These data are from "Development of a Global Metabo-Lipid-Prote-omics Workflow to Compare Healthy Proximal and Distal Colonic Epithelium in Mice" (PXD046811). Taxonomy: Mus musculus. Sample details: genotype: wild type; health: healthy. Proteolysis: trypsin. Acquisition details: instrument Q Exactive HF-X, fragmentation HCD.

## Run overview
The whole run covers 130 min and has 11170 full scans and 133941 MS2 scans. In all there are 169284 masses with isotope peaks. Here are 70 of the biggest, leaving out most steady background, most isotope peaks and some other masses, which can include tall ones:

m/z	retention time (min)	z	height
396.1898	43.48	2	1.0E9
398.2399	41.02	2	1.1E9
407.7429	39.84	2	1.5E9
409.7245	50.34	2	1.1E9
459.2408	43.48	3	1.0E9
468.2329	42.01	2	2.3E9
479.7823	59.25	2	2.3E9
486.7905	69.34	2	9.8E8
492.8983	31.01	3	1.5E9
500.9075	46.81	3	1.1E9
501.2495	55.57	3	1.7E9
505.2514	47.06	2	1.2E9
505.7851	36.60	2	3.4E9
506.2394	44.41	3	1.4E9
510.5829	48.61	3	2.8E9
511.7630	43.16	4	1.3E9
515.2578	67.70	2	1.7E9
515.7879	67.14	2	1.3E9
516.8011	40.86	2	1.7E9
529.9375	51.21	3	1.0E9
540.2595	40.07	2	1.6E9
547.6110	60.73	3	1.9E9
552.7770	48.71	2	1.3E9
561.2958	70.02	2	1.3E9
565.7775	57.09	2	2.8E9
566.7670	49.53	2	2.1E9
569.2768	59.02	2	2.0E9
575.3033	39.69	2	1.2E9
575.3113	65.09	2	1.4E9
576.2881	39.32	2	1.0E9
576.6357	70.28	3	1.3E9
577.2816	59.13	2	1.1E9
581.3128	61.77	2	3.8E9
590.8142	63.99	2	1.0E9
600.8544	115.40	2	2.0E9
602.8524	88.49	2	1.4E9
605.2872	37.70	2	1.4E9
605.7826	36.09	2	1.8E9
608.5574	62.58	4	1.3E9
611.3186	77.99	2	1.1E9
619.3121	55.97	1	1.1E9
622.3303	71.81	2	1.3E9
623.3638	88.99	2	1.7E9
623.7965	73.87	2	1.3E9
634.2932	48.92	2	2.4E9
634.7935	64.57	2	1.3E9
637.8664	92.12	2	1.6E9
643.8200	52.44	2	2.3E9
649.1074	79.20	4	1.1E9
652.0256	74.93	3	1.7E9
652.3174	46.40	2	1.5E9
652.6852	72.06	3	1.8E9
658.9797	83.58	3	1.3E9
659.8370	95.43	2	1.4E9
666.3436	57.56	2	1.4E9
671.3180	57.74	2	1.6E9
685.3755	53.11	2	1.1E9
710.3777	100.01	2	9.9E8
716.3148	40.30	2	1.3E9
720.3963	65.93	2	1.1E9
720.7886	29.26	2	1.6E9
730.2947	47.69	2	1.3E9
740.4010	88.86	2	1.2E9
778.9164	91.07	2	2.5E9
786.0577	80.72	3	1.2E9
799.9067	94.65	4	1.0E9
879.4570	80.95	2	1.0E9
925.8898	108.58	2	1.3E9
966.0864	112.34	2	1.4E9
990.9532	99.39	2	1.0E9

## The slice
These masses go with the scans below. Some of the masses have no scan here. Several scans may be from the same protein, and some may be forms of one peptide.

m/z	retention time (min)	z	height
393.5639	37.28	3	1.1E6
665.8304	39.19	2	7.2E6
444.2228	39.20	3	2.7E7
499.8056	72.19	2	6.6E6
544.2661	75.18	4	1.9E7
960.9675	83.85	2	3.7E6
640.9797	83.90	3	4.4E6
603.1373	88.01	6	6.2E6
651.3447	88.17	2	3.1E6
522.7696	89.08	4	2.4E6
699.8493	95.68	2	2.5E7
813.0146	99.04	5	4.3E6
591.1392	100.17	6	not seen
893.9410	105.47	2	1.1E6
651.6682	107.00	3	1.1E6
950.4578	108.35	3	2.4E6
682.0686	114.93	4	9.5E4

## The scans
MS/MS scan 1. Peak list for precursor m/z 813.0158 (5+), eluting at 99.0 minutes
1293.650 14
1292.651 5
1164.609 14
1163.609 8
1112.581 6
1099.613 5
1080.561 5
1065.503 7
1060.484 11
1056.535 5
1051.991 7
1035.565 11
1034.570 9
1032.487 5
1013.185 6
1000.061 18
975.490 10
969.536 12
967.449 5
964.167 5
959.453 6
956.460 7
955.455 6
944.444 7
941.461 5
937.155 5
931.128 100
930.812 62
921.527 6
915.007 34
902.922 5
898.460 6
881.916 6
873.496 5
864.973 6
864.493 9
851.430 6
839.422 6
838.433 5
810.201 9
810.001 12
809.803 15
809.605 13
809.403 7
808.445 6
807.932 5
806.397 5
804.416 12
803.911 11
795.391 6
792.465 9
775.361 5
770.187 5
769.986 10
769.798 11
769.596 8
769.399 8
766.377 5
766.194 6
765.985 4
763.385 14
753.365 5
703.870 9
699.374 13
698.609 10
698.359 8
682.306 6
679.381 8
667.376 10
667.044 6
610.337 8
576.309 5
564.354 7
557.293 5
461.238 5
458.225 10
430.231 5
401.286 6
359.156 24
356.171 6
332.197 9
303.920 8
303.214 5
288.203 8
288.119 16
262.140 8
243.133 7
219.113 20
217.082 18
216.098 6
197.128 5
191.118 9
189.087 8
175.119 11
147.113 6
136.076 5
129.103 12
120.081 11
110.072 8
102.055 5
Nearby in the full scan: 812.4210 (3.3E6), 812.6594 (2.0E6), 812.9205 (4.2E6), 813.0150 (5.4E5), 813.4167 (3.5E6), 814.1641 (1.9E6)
Interpretation: FAHTNIESLVKEYDDNGEGITIFRPLHLANKFEDK - fairly high, 90%
What each peak is:
| m/z | ion |
|---|---|
| 102.055 | imm. E |
| 110.072 | imm. H |
| 120.081 | imm. F |
| 129.103 | y1-H2O+ |
| 136.076 | imm. Y |
| 147.113 | y1+ |
| 191.118 | a2+ |
| 219.113 | b2+ |
| 262.140 | y2+ |
| 356.171 | b3+ |
| 458.225 | TNIE internal |
| 610.337 | y15+++ |
| 667.044 | y17+++ |
| 667.376 | y17+++ 13C |
| 769.399 | y33^5 |
| 769.596 | y33^5 13C |
| 769.798 | y33^5 13C2 |
| 809.403 | precursor-H2O^5 |
| 809.605 | precursor-NH3^5 |
| 809.803 | precursor-NH3^5 13C |
| 810.001 | precursor-NH3^5 13C2 |
| 810.201 | precursor-NH3^5 13C3 |
| 851.430 | y7+ |
| 864.493 | y14++ |
| 881.916 | b15++ |
| 915.007 | y15++ |
| 967.449 | b17++ |
| 1000.061 | y17++ |
| 1060.484 | b19++ |
| 1112.581 | b10+ |

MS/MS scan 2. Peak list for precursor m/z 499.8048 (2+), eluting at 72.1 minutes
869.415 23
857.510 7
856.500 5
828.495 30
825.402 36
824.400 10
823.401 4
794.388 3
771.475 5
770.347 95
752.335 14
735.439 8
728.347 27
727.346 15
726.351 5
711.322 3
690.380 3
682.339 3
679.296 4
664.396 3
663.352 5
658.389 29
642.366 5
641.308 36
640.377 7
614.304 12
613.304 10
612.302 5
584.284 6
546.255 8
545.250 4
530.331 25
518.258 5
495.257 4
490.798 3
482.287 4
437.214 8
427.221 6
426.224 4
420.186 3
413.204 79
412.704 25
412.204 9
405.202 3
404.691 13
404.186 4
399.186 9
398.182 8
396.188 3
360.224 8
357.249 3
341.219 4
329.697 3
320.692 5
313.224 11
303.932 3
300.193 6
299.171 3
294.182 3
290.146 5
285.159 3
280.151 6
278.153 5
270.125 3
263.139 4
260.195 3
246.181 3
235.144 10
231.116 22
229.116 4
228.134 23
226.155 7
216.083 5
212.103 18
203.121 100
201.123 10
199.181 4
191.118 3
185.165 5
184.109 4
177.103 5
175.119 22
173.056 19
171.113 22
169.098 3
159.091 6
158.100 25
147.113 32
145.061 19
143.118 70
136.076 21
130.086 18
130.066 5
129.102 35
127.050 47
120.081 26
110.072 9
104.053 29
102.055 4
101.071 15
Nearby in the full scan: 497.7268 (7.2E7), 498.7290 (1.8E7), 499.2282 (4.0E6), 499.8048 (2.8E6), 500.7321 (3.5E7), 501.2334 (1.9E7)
Interpretation: GLGLGFPLPK - high, 99%
What each peak is:
| m/z | ion |
|---|---|
| 120.081 | imm. F |
| 129.102 | y1-H2O+ |
| 130.086 | y1-NH3+ |
| 143.118 | a2+ |
| 147.113 | y1+ |
| 171.113 | b2+ |
| 226.155 | y2-H2O+ |
| 228.134 | b3+ |
| 313.224 | a4+ |
| 329.697 | y6++ |
| 341.219 | b4+ |
| 357.249 | y3+ |
| 490.798 | precursor-H2O++ |
| 642.366 | b7+ |
| 658.389 | y6+ |
| 771.475 | y7+ |
| 828.495 | y8+ |
Another precursor seems to contribute: MVEGFFDR (2+), giving y1+ 175.119, b2+ 231.116, y2+ 290.146, y3+ 437.214, y4+ 584.284, y5+ 641.308, y6+ 770.347, y7+ 869.415

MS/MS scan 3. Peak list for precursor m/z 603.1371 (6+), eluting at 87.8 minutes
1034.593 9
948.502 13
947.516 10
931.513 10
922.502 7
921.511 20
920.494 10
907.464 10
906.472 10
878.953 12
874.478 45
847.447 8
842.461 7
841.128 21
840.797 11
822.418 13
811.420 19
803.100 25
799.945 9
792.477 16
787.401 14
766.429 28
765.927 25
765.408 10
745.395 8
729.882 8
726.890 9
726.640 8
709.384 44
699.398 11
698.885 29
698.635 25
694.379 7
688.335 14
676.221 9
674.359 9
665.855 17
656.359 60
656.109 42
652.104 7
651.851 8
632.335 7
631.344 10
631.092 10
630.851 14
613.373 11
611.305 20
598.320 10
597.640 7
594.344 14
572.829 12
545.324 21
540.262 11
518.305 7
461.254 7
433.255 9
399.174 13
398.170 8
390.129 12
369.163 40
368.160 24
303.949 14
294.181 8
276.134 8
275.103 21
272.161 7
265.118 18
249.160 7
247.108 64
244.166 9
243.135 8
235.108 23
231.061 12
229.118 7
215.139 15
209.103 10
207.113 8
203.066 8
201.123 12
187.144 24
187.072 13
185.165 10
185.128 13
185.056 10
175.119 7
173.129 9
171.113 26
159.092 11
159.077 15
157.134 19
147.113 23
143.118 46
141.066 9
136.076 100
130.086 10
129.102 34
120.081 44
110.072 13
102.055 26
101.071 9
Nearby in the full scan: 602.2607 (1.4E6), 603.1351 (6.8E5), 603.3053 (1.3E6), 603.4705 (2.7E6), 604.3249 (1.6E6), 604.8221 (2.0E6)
Interpretation: EYDDNGEGITIFRPLHLANKFEDKTVAYTEK - fairly high, 90%
What each peak is:
| m/z | ion |
|---|---|
| 102.055 | a1+ |
| 110.072 | imm. H |
| 120.081 | imm. F |
| 129.102 | y1-H2O+ |
| 130.086 | y1-NH3+ |
| 136.076 | imm. Y |
| 147.113 | y1+ |
| 265.118 | a2+ |
| 272.161 | GIT internal |
| 275.103 | b2-H2O+ |
| 390.129 | b3-H2O+ |
| 461.254 | y8-H2O++ |
| 540.262 | y4+ |
| 611.305 | y5+ |
| 676.221 | b6-H2O+ |
| 729.882 | y12++ |
| 803.100 | y20+++ |
| 811.420 | y7+ |
| 822.418 | y14++ |
| 840.797 | y21+++ |
| 841.128 | y21+++ 13C |
| 874.478 | y22+++ |
| 878.953 | y15++ |
| 921.511 | y8-H2O+ |

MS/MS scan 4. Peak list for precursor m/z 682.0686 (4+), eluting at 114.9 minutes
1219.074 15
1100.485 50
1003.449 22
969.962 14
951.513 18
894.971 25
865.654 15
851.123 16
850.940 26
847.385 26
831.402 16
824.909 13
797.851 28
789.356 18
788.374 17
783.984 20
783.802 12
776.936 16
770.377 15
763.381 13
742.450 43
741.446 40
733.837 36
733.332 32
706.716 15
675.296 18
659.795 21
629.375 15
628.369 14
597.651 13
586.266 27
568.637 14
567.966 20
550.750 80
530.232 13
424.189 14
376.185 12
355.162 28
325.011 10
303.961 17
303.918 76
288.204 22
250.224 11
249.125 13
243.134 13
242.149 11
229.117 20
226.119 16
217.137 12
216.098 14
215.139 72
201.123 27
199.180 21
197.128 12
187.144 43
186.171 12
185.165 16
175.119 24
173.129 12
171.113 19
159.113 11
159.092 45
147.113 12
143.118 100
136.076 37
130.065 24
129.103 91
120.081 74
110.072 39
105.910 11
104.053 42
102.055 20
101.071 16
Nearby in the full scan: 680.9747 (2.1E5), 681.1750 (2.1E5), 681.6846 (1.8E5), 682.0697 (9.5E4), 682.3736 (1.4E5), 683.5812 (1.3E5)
Interpretation: VSDTGSAGLMLVEFFAPWC(cam)GHC(cam)KR - fairly high, 90%
What each peak is:
| m/z | ion |
|---|---|
| 102.055 | imm. E |
| 104.053 | imm. M |
| 110.072 | imm. H |
| 120.081 | imm. F |
| 159.092 | imm. W |
| 159.113 | a2+ |
| 175.119 | y1+ |
| 216.098 | GSA internal |
| 242.149 | AGL internal |
| 376.185 | VEF internal |
| 424.189 | EFF internal |
| 550.750 | y8++ |
| 586.266 | y9++ |
| 659.795 | y10++ |
| 675.296 | b8+ |
| 733.332 | y11++ |
| 733.837 | y11++ 13C |
| 770.377 | b9-H2O+ |
| 788.374 | b9+ |
| 789.356 | y12-NH3++ |
| 797.851 | y12++ |
| 847.385 | y13++ |
| 1003.449 | y7+ |
| 1100.485 | y8+ |

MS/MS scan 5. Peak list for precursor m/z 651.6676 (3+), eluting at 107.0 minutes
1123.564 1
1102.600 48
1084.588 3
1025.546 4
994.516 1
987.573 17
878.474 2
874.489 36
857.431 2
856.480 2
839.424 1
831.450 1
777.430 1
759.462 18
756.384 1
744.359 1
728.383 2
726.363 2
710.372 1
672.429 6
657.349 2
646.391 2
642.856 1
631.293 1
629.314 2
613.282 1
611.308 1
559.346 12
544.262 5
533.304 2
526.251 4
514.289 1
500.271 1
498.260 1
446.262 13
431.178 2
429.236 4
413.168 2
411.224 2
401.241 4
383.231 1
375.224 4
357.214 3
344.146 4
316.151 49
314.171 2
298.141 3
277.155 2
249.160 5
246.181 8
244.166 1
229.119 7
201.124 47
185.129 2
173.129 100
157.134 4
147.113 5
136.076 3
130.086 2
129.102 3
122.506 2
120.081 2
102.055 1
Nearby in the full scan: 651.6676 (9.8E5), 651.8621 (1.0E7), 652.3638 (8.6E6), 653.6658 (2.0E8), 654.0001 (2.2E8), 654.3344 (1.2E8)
Interpretation: AETELSAEEKAFLSAVEK as its M+1 isotope - fairly high, 90%
What each peak is:
| m/z | ion |
|---|---|
| 102.055 | imm. E |
| 120.081 | imm. F |
| 129.102 | y1-H2O+ |
| 130.086 | y1-NH3+ |
| 147.113 | y1+ |
| 357.214 | y3-H2O+ |
| 375.224 | y3+ |
| 413.168 | b4-H2O+ |
| 429.236 | y4-NH3+ |
| 431.178 | b4+ |
| 446.262 | y4+ |
| 526.251 | b5-H2O+ |
| 544.262 | b5+ |
| 613.282 | b6-H2O+ |
| 631.293 | b6+ |

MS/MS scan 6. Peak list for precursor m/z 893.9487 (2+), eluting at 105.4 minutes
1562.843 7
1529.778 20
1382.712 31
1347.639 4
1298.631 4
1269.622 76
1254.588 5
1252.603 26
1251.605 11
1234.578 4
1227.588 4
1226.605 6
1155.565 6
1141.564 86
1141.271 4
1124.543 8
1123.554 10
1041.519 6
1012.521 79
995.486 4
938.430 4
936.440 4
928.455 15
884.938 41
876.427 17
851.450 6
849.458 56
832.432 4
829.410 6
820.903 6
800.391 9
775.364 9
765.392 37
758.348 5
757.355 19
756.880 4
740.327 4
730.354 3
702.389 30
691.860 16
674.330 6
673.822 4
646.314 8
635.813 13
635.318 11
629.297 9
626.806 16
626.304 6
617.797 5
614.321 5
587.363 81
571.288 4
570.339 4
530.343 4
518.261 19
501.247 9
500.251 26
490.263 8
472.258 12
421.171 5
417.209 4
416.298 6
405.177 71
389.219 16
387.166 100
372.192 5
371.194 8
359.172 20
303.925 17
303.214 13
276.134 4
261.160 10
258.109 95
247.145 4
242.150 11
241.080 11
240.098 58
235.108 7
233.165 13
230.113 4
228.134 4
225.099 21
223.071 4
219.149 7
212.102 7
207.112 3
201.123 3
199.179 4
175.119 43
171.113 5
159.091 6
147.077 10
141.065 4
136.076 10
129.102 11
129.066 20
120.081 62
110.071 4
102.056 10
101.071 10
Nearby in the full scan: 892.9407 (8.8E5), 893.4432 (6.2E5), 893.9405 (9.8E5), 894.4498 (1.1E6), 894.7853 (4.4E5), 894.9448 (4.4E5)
Interpretation: EQFLQEYFDGNLKR - fairly high, 90%
What each peak is:
| m/z | ion |
|---|---|
| 101.071 | imm. Q |
| 102.056 | a1+ |
| 120.081 | imm. F |
| 136.076 | imm. Y |
| 175.119 | y1+ |
| 228.134 | NL internal |
| 230.113 | a2+ |
| 233.165 | FL-CO internal |
| 240.098 | b2-H2O+ |
| 241.080 | b2-NH3+ |
| 242.150 | LQ internal |
| 258.109 | b2+ |
| 261.160 | FL internal |
| 276.134 | QF internal |
| 303.214 | y2+ |
| 371.194 | LQE internal |
| 387.166 | b3-H2O+ |
| 389.219 | QFL internal |
| 405.177 | b3+ |
| 416.298 | y3+ |
| 421.171 | QEY internal |
| 490.263 | a4+ |
| 500.251 | b4-H2O+ |
| 518.261 | b4+ |
| 530.343 | y4+ |
| 570.339 | y5-NH3+ |
| 571.288 | y9++ |
| 587.363 | y5+ |
| 626.304 | y10-H2O++ |
| 626.806 | y10-NH3++ |
| 629.297 | b5-NH3+ |
| 635.318 | y10++ |
| 646.314 | b5+ |
| 691.860 | y11++ |
| 702.389 | y6+ |
| 756.880 | y12-NH3++ |
| 757.355 | b6-H2O+ |
| 765.392 | y12++ |
| 775.364 | b6+ |
| 820.903 | y13-NH3++ |
| 832.432 | y7-NH3+ |
| 849.458 | y7+ |
| 884.938 | precursor-H2O++ |
| 938.430 | b7+ |
| 1012.521 | y8+ |
| 1123.554 | y9-H2O+ |
| 1124.543 | y9-NH3+ |
| 1141.564 | y9+ |
| 1251.605 | y10-H2O+ |
| 1252.603 | y10-NH3+ |
| 1269.622 | y10+ |
| 1382.712 | y11+ |
| 1529.778 | y12+ |

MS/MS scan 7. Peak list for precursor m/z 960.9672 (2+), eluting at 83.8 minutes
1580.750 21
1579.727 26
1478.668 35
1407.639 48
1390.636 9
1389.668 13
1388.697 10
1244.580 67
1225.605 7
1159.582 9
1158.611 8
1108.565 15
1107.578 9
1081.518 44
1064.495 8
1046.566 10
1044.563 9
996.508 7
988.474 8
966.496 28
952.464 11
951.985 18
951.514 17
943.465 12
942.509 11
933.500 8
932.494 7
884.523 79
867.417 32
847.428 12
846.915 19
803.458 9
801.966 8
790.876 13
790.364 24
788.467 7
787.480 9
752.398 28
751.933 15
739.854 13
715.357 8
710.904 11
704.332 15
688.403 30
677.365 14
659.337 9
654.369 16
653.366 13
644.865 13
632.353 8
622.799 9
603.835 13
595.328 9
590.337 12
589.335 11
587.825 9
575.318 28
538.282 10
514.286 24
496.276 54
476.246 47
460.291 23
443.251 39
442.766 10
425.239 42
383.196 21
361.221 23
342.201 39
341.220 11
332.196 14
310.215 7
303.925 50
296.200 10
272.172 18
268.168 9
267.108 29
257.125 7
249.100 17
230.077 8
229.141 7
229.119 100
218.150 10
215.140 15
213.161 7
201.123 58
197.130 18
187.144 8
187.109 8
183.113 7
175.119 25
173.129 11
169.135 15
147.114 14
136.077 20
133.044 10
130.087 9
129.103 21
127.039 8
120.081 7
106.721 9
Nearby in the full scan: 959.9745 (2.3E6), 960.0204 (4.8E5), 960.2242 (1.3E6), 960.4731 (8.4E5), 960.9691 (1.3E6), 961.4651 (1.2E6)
Interpretation: DLLTAYYDVDYEKNAK - high, 99%
What each peak is:
| m/z | ion |
|---|---|
| 129.103 | y1-H2O+ |
| 130.087 | y1-NH3+ |
| 136.077 | imm. Y |
| 147.114 | y1+ |
| 187.144 | LT-CO internal |
| 197.130 | LT-H2O internal |
| 201.123 | a2+ |
| 215.140 | LT internal |
| 218.150 | y2+ |
| 229.119 | b2+ |
| 332.196 | y3+ |
| 342.201 | b3+ |
| 425.239 | b4-H2O+ |
| 443.251 | b4+ |
| 460.291 | y4+ |
| 496.276 | b5-H2O+ |
| 514.286 | b5+ |
| 589.335 | y5+ |
| 622.799 | y10++ |
| 659.337 | b6-H2O+ |
| 704.332 | y11++ |
| 739.854 | y12++ |
| 752.398 | y6+ |
| 790.364 | y13++ |
| 846.915 | y14++ |
| 867.417 | y7+ |
| 952.464 | precursor-NH3++ |
| 966.496 | y8+ |
| 1064.495 | y9-NH3+ |
| 1081.518 | y9+ |
| 1244.580 | y10+ |
| 1390.636 | y11-NH3+ |
| 1407.639 | y11+ |
| 1478.668 | y12+ |
| 1579.727 | y13+ |

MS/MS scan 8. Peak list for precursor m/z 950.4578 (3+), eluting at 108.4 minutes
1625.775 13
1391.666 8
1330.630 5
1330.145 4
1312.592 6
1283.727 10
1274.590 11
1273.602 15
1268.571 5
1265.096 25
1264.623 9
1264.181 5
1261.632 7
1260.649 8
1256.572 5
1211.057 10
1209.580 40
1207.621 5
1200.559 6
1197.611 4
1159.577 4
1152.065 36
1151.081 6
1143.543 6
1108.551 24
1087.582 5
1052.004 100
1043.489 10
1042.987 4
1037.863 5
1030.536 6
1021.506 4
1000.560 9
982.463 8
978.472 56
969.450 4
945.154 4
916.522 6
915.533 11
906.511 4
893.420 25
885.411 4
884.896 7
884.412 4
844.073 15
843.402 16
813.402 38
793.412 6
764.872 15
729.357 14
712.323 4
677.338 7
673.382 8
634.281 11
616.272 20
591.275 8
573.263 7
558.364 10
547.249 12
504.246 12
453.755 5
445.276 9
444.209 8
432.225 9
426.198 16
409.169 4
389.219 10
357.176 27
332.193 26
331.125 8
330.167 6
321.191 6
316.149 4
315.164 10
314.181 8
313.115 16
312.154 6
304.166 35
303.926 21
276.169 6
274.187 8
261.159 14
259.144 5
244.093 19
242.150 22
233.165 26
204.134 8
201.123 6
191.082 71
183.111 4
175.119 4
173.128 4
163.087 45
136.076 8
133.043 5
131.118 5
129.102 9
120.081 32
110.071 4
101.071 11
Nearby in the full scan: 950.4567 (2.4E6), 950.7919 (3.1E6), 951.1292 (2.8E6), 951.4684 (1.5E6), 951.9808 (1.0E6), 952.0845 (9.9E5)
Interpretation: (carb)-FIQDSIFGLC(cam)PHMTEDNKDLIQGK - fairly high, 90%
What each peak is:
| m/z | ion |
|---|---|
| 101.071 | imm. Q |
| 110.071 | imm. H |
| 120.081 | imm. F |
| 129.102 | y1-H2O+ |
| 133.043 | imm. C(cam) |
| 163.087 | a1+ |
| 173.128 | SI-CO internal |
| 183.111 | SI-H2O internal |
| 191.082 | b1+ |
| 201.123 | SI internal |
| 204.134 | y2+ |
| 233.165 | IF-CO internal |
| 242.150 | IQ internal |
| 244.093 | QD internal |
| 261.159 | IF internal |
| 276.169 | a2+ |
| 304.166 | b2+ |
| 313.115 | QDS-H2O internal |
| 314.181 | y3-H2O+ |
| 315.164 | y3-NH3+ |
| 316.149 | DSI internal |
| 331.125 | QDS internal |
| 332.193 | y3+ |
| 357.176 | IQD internal |
| 432.225 | b3+ |
| 444.209 | IQDS internal |
| 445.276 | y4+ |
| 547.249 | b4+ |
| 558.364 | y5+ |
| 616.272 | b5-H2O+ |
| 634.281 | b5+ |
| 673.382 | y6+ |
| 729.357 | b6-H2O+ |
| 764.872 | y13++ |
| 813.402 | y14++ |
| 884.412 | y15-H2O++ |
| 884.896 | y15-NH3++ |
| 893.420 | y15++ |
| 915.533 | y8+ |
| 969.450 | y17-H2O++ |
| 978.472 | y17++ |
| 1030.536 | y9+ |
| 1042.987 | y18-H2O++ |
| 1043.489 | y18-NH3++ |
| 1052.004 | y18++ |
| 1108.551 | y19++ |
| 1143.543 | y20-NH3++ |
| 1152.065 | y20++ |
| 1159.577 | y10+ |
| 1200.559 | y21-H2O++ |
| 1209.580 | y21++ |
| 1260.649 | y11+ |
| 1264.623 | y22-H2O++ |
| 1265.096 | y22-NH3++ |
| 1273.602 | y22++ |
| 1330.145 | y23++ |
| 1391.666 | y12+ |
| 1625.775 | y14+ |

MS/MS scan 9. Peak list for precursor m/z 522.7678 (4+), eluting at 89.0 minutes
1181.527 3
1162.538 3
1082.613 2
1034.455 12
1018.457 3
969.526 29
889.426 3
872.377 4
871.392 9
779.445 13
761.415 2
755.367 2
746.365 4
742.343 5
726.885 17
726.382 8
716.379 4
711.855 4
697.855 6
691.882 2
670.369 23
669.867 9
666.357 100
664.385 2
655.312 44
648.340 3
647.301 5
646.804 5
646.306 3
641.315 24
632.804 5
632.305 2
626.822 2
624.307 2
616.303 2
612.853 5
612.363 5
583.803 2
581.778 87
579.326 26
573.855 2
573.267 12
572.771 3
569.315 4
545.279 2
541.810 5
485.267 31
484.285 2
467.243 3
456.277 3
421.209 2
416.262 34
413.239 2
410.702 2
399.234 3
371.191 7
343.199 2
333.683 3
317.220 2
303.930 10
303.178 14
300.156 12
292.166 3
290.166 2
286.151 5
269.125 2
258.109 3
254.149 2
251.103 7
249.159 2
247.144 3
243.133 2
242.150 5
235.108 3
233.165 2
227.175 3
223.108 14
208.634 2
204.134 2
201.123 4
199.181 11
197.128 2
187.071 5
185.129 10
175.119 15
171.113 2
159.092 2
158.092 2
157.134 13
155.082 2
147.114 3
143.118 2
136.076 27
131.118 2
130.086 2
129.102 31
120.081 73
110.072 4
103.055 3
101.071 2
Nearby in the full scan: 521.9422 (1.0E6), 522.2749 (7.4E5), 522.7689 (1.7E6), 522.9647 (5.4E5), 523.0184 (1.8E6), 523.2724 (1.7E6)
Interpretation: KYEGGRELNDFISYLQR - high, 99%
What each peak is:
| m/z | ion |
|---|---|
| 101.071 | imm. Q |
| 120.081 | imm. F |
| 136.076 | imm. Y |
| 158.092 | y1-NH3+ |
| 175.119 | y1+ |
| 187.071 | EG internal |
| 201.123 | IS internal |
| 208.634 | y3++ |
| 223.108 | SY-CO internal |
| 242.150 | LQ internal |
| 243.133 | EL internal |
| 251.103 | SY internal |
| 286.151 | y2-NH3+ |
| 290.166 | y4++ |
| 292.166 | b2+ |
| 303.178 | y2+ |
| 333.683 | y5++ |
| 399.234 | y3-NH3+ |
| 410.702 | b7++ |
| 416.262 | y3+ |
| 421.209 | b3+ |
| 467.243 | b8++ |
| 572.771 | b10-H2O++ |
| 573.267 | b10-NH3++ |
| 579.326 | y4+ |
| 581.778 | b10++ |
| 646.306 | b11-H2O++ |
| 646.804 | b11-NH3++ |
| 647.301 | b11-NH3++ 13C |
| 648.340 | y5-H2O+ |
| 655.312 | b11++ |
| 666.357 | y5+ |
| 711.855 | b12++ |
| 746.365 | b13-H2O++ |
| 755.367 | b13++ |
| 779.445 | y6+ |

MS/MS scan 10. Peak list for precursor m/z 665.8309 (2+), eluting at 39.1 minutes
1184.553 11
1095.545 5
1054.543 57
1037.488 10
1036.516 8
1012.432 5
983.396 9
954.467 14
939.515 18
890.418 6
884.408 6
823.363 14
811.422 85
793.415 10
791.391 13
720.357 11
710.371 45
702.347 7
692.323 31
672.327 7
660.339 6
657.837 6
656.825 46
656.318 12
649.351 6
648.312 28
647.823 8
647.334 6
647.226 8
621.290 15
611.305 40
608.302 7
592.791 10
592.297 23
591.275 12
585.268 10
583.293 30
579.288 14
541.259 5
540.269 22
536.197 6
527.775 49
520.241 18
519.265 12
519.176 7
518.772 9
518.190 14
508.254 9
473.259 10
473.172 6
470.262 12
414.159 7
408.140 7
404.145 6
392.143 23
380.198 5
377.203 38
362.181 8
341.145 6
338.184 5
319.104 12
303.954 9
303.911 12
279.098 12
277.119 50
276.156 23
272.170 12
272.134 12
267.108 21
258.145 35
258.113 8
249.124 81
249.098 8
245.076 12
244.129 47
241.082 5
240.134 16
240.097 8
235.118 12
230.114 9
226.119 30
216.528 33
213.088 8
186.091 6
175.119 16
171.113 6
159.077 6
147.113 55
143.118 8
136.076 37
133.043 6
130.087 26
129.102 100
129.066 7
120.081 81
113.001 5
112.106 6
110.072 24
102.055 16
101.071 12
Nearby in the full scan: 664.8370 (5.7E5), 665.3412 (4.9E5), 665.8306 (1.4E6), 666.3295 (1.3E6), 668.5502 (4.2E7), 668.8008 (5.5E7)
Against scan 3, this peptide measures about 2283.13 Da lighter. Recurring here: that scan's y1+, y4+, y5+ and y7+.
Interpretation: FEDKTVAYTEK - high, 99%
What each peak is:
| m/z | ion |
|---|---|
| 102.055 | imm. E |
| 120.081 | imm. F |
| 129.102 | y1-H2O+ |
| 130.087 | y1-NH3+ |
| 136.076 | imm. Y |
| 143.118 | VA-CO internal |
| 147.113 | y1+ |
| 171.113 | VA internal |
| 244.129 | DK internal |
| 245.076 | ED internal |
| 249.124 | a2+ |
| 258.145 | y2-H2O+ |
| 276.156 | y2+ |
| 277.119 | b2+ |
| 377.203 | y3+ |
| 392.143 | b3+ |
| 470.262 | y8++ |
| 518.772 | y9-H2O++ |
| 519.265 | y9-NH3++ |
| 520.241 | b4+ |
| 527.775 | y9++ |
| 540.269 | y4+ |
| 583.293 | y10-H2O++ |
| 592.297 | y10++ |
| 611.305 | y5+ |
| 621.290 | b5+ |
| 656.825 | precursor-H2O++ |
| 702.347 | b6-H2O+ |
| 710.371 | y6+ |
| 720.357 | b6+ |
| 791.391 | b7+ |
| 793.415 | y7-H2O+ |
| 811.422 | y7+ |
| 939.515 | y8+ |
| 954.467 | b8+ |
| 1037.488 | b9-H2O+ |
| 1054.543 | y9+ |
| 1184.553 | b10+ |

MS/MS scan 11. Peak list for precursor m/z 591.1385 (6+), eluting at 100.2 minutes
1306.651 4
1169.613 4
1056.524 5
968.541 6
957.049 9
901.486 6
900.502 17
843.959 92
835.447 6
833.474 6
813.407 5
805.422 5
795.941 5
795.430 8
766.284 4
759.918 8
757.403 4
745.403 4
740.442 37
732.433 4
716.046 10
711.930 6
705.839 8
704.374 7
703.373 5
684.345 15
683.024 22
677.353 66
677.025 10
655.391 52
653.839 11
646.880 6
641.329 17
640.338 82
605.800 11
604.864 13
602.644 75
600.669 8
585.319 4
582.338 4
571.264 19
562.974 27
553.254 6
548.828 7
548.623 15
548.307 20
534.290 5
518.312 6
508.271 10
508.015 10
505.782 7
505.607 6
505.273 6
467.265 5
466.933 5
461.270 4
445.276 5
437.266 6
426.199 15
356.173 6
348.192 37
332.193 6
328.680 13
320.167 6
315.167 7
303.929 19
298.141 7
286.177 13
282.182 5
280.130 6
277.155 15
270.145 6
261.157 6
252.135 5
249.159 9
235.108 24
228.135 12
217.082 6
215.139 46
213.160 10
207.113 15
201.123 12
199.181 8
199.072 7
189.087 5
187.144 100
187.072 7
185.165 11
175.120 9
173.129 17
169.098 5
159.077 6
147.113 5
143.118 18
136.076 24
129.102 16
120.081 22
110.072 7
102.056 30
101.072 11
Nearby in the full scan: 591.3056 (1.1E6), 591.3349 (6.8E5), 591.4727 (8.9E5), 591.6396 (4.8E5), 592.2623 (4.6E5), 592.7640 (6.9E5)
Compared with scan 1, this peptide measures about 519.26 Da lighter. The peaks in common include scan 1's b3+ and y1+. Shifted by that mass, divided by the ion's charge: that scan's y14++ to 604.864 (y10++ here), y15++ to 655.391 (y11++ here), y17++ to 740.442 (y13++ here).
Interpretation: FAHTNIESLVKEYDDNGEGITIFRPLHLANK - fairly high, 90%
What each peak is:
| m/z | ion |
|---|---|
| 102.056 | imm. E |
| 110.072 | imm. H |
| 120.081 | imm. F |
| 129.102 | y1-H2O+ |
| 136.076 | imm. Y |
| 147.113 | y1+ |
| 261.157 | y2+ |
| 315.167 | y3-NH3+ |
| 332.193 | y3+ |
| 356.173 | b3+ |
| 437.266 | y11+++ |
| 445.276 | y4+ |
| 553.254 | b5-H2O+ |
| 571.264 | b5+ |
| 582.338 | y5+ |
| 604.864 | y10++ |
| 646.880 | y11-NH3++ |
| 655.391 | y11++ |
| 684.345 | b6+ |
| 711.930 | y12++ |
| 740.442 | y13++ |
| 833.474 | y15++ |
Another precursor seems to contribute: TLAYLLPAIVHINHQPYLER (4+), giving y1+ 175.120, b2+ 215.139, b3+ 286.177, y6+ 805.422, y8+ 1056.524, y9+ 1169.613

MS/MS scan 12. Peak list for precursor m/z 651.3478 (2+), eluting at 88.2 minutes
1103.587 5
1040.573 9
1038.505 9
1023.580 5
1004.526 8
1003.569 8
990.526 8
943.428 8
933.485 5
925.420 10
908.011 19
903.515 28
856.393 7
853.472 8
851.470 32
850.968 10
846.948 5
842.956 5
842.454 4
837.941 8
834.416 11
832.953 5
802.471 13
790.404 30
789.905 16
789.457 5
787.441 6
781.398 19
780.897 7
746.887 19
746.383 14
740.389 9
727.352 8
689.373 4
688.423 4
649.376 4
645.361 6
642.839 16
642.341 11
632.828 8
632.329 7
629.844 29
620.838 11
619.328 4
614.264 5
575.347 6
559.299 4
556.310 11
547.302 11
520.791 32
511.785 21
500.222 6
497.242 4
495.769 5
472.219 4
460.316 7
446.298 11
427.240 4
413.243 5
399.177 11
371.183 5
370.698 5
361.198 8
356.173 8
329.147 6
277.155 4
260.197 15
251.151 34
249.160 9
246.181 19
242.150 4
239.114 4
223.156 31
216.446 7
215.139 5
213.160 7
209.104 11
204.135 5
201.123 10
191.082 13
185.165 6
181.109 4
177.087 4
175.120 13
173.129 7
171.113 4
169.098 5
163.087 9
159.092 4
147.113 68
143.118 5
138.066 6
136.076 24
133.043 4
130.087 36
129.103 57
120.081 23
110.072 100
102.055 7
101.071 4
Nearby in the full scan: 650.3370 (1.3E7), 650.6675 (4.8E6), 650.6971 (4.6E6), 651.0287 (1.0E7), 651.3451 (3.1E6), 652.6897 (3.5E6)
Interpretation: (carb)-FAHTNIESLVK - fairly high, 90%
What each peak is:
| m/z | ion |
|---|---|
| 102.055 | imm. E |
| 110.072 | imm. H |
| 120.081 | imm. F |
| 129.103 | y1-H2O+ |
| 130.087 | y1-NH3+ |
| 147.113 | y1+ |
| 163.087 | a1+ |
| 173.129 | SL-CO internal |
| 181.109 | AH-CO internal |
| 185.165 | LV-CO internal |
| 191.082 | b1+ |
| 201.123 | SL internal |
| 209.104 | AH internal |
| 213.160 | LV internal |
| 239.114 | HT internal |
| 246.181 | y2+ |
| 371.183 | a3+ |
| 399.177 | b3+ |
| 446.298 | y4+ |
| 472.219 | b8++ |
| 500.222 | b4+ |
| 511.785 | y9-H2O++ |
| 520.791 | y9++ |
| 547.302 | y10-H2O++ |
| 556.310 | y10++ |
| 614.264 | b5+ |
| 642.341 | precursor-H2O++ |
| 642.839 | precursor-NH3++ |
| 688.423 | y6+ |
| 727.352 | b6+ |
| 802.471 | y7+ |
| 856.393 | b7+ |
| 903.515 | y8+ |
| 925.420 | b8-H2O+ |
| 943.428 | b8+ |
| 1038.505 | b9-H2O+ |
| 1040.573 | y9+ |

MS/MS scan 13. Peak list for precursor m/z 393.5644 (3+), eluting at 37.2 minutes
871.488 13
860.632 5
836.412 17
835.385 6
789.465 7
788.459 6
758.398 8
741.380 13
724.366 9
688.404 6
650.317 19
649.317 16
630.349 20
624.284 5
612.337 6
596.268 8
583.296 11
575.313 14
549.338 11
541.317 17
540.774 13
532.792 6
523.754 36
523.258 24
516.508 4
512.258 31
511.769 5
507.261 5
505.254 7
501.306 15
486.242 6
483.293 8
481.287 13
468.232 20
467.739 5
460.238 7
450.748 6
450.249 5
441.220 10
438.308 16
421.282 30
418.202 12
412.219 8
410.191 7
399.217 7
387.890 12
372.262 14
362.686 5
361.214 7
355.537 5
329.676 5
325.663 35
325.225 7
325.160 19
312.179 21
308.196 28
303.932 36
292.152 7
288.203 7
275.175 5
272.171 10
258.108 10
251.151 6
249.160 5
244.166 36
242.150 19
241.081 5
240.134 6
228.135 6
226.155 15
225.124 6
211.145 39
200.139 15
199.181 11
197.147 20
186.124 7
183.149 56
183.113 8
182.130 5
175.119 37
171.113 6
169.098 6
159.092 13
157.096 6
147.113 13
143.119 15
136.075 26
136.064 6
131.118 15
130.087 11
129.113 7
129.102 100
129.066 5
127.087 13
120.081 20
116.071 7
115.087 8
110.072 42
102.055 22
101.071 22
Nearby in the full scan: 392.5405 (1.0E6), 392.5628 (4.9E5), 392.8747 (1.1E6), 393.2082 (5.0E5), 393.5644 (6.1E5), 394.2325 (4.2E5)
Interpretation: PPIIQEEKPK - high, 99%
What each peak is:
| m/z | ion |
|---|---|
| 101.071 | imm. Q |
| 102.055 | imm. E |
| 129.102 | y1-H2O+ |
| 130.087 | y1-NH3+ |
| 147.113 | y1+ |
| 226.155 | y2-H2O+ |
| 242.150 | y4-H2O++ |
| 244.166 | y2+ |
| 251.151 | y4++ |
| 308.196 | b3+ |
| 361.214 | y9+++ |
| 372.262 | y3+ |
| 387.890 | precursor-NH3+++ |
| 421.282 | b4+ |
| 483.293 | y4-H2O+ |
| 501.306 | y4+ |
| 541.317 | y9++ |
| 549.338 | b5+ |
| 612.337 | y5-H2O+ |
| 630.349 | y5+ |
| 741.380 | y6-NH3+ |
| 758.398 | y6+ |
| 871.488 | y7+ |

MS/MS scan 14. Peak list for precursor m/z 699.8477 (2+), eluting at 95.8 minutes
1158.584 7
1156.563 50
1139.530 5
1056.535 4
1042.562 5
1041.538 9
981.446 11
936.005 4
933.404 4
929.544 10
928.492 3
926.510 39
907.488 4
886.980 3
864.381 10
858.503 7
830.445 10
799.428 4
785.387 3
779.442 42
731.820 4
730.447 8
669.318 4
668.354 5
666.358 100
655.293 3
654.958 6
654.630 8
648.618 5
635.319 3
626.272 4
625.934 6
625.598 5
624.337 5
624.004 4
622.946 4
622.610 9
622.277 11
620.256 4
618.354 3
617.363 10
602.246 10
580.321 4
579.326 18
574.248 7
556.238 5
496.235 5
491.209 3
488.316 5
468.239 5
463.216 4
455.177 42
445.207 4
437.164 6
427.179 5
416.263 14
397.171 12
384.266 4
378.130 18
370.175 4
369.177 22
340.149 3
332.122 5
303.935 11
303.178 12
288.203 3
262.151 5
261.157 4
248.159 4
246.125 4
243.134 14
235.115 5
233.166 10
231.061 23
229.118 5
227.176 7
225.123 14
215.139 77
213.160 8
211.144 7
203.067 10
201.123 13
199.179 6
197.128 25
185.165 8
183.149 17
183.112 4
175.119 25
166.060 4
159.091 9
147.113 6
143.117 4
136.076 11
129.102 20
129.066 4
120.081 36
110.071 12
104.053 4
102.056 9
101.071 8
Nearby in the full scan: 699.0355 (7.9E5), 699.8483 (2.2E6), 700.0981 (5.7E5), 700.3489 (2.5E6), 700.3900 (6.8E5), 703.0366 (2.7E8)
Relative to scan 9, the neutral mass is about 689.36 Da lighter. Recurring here: scan 9's y1+, y2+, y3+, y4+, y5+ and y6+.
Interpretation: ELN(deam)DFISYLQR - high, 99%
What each peak is:
| m/z | ion |
|---|---|
| 101.071 | imm. Q |
| 102.056 | a1+ |
| 120.081 | imm. F |
| 136.076 | imm. Y |
| 175.119 | y1+ |
| 183.112 | IS-H2O internal |
| 201.123 | IS internal |
| 203.067 | N(deam)D-CO internal |
| 215.139 | a2+ |
| 225.123 | b2-H2O+ |
| 229.118 | LN(deam) internal |
| 231.061 | N(deam)D internal |
| 243.134 | b2+ |
| 303.178 | y2+ |
| 340.149 | b3-H2O+ |
| 378.130 | N(deam)DF internal |
| 416.263 | y3+ |
| 455.177 | b4-H2O+ |
| 463.216 | DFIS internal |
| 579.326 | y4+ |
| 602.246 | b5-H2O+ |
| 620.256 | b5+ |
| 666.358 | y5+ |
| 779.442 | y6+ |
| 926.510 | y7+ |
| 1041.538 | y8+ |
| 1139.530 | y9-NH3+ |
| 1156.563 | y9+ |

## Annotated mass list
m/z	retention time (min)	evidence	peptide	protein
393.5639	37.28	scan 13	PPIIQEEKPK	Pdia3
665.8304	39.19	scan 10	FEDKTVAYTEK	Pdia3
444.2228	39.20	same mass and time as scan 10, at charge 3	FEDKTVAYTEK	Pdia3
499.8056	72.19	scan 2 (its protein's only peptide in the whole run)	GLGLGFPLPK	Gpatch2 (rests on one peptide)
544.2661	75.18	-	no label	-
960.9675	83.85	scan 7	DLLTAYYDVDYEKNAK	Pdia3
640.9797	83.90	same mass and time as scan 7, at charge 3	DLLTAYYDVDYEKNAK	Pdia3
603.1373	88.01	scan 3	EYDDNGEGITIFRPLHLANKFEDKTVAYTEK	Pdia3
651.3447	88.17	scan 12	(carb)-FAHTNIESLVK	Pdia3
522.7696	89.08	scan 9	KYEGGRELNDFISYLQR	Pdia3
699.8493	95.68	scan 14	ELN(deam)DFISYLQR	Pdia3
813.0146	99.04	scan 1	FAHTNIESLVKEYDDNGEGITIFRPLHLANKFEDK	Pdia3
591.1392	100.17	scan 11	FAHTNIESLVKEYDDNGEGITIFRPLHLANK	Pdia3
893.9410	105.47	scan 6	EQFLQEYFDGNLKR	Pdia3
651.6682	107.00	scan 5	AETELSAEEKAFLSAVEK as its M+1 isotope	-
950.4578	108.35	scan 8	(carb)-FIQDSIFGLC(cam)PHMTEDNKDLIQGK	Pdia3
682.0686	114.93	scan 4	VSDTGSAGLMLVEFFAPWC(cam)GHC(cam)KR	Pdia3

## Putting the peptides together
- Scans 1, 3, 4, 6, 7, 8, 9, 10, 11, 12, 13 and 14: 12 peptides of Protein disulfide-isomerase A3 (Pdia3, P27773). These scans cover residues 39-62, 184-225, 235-274, 350-363, 466-482 and 487-496 of its 505 residues.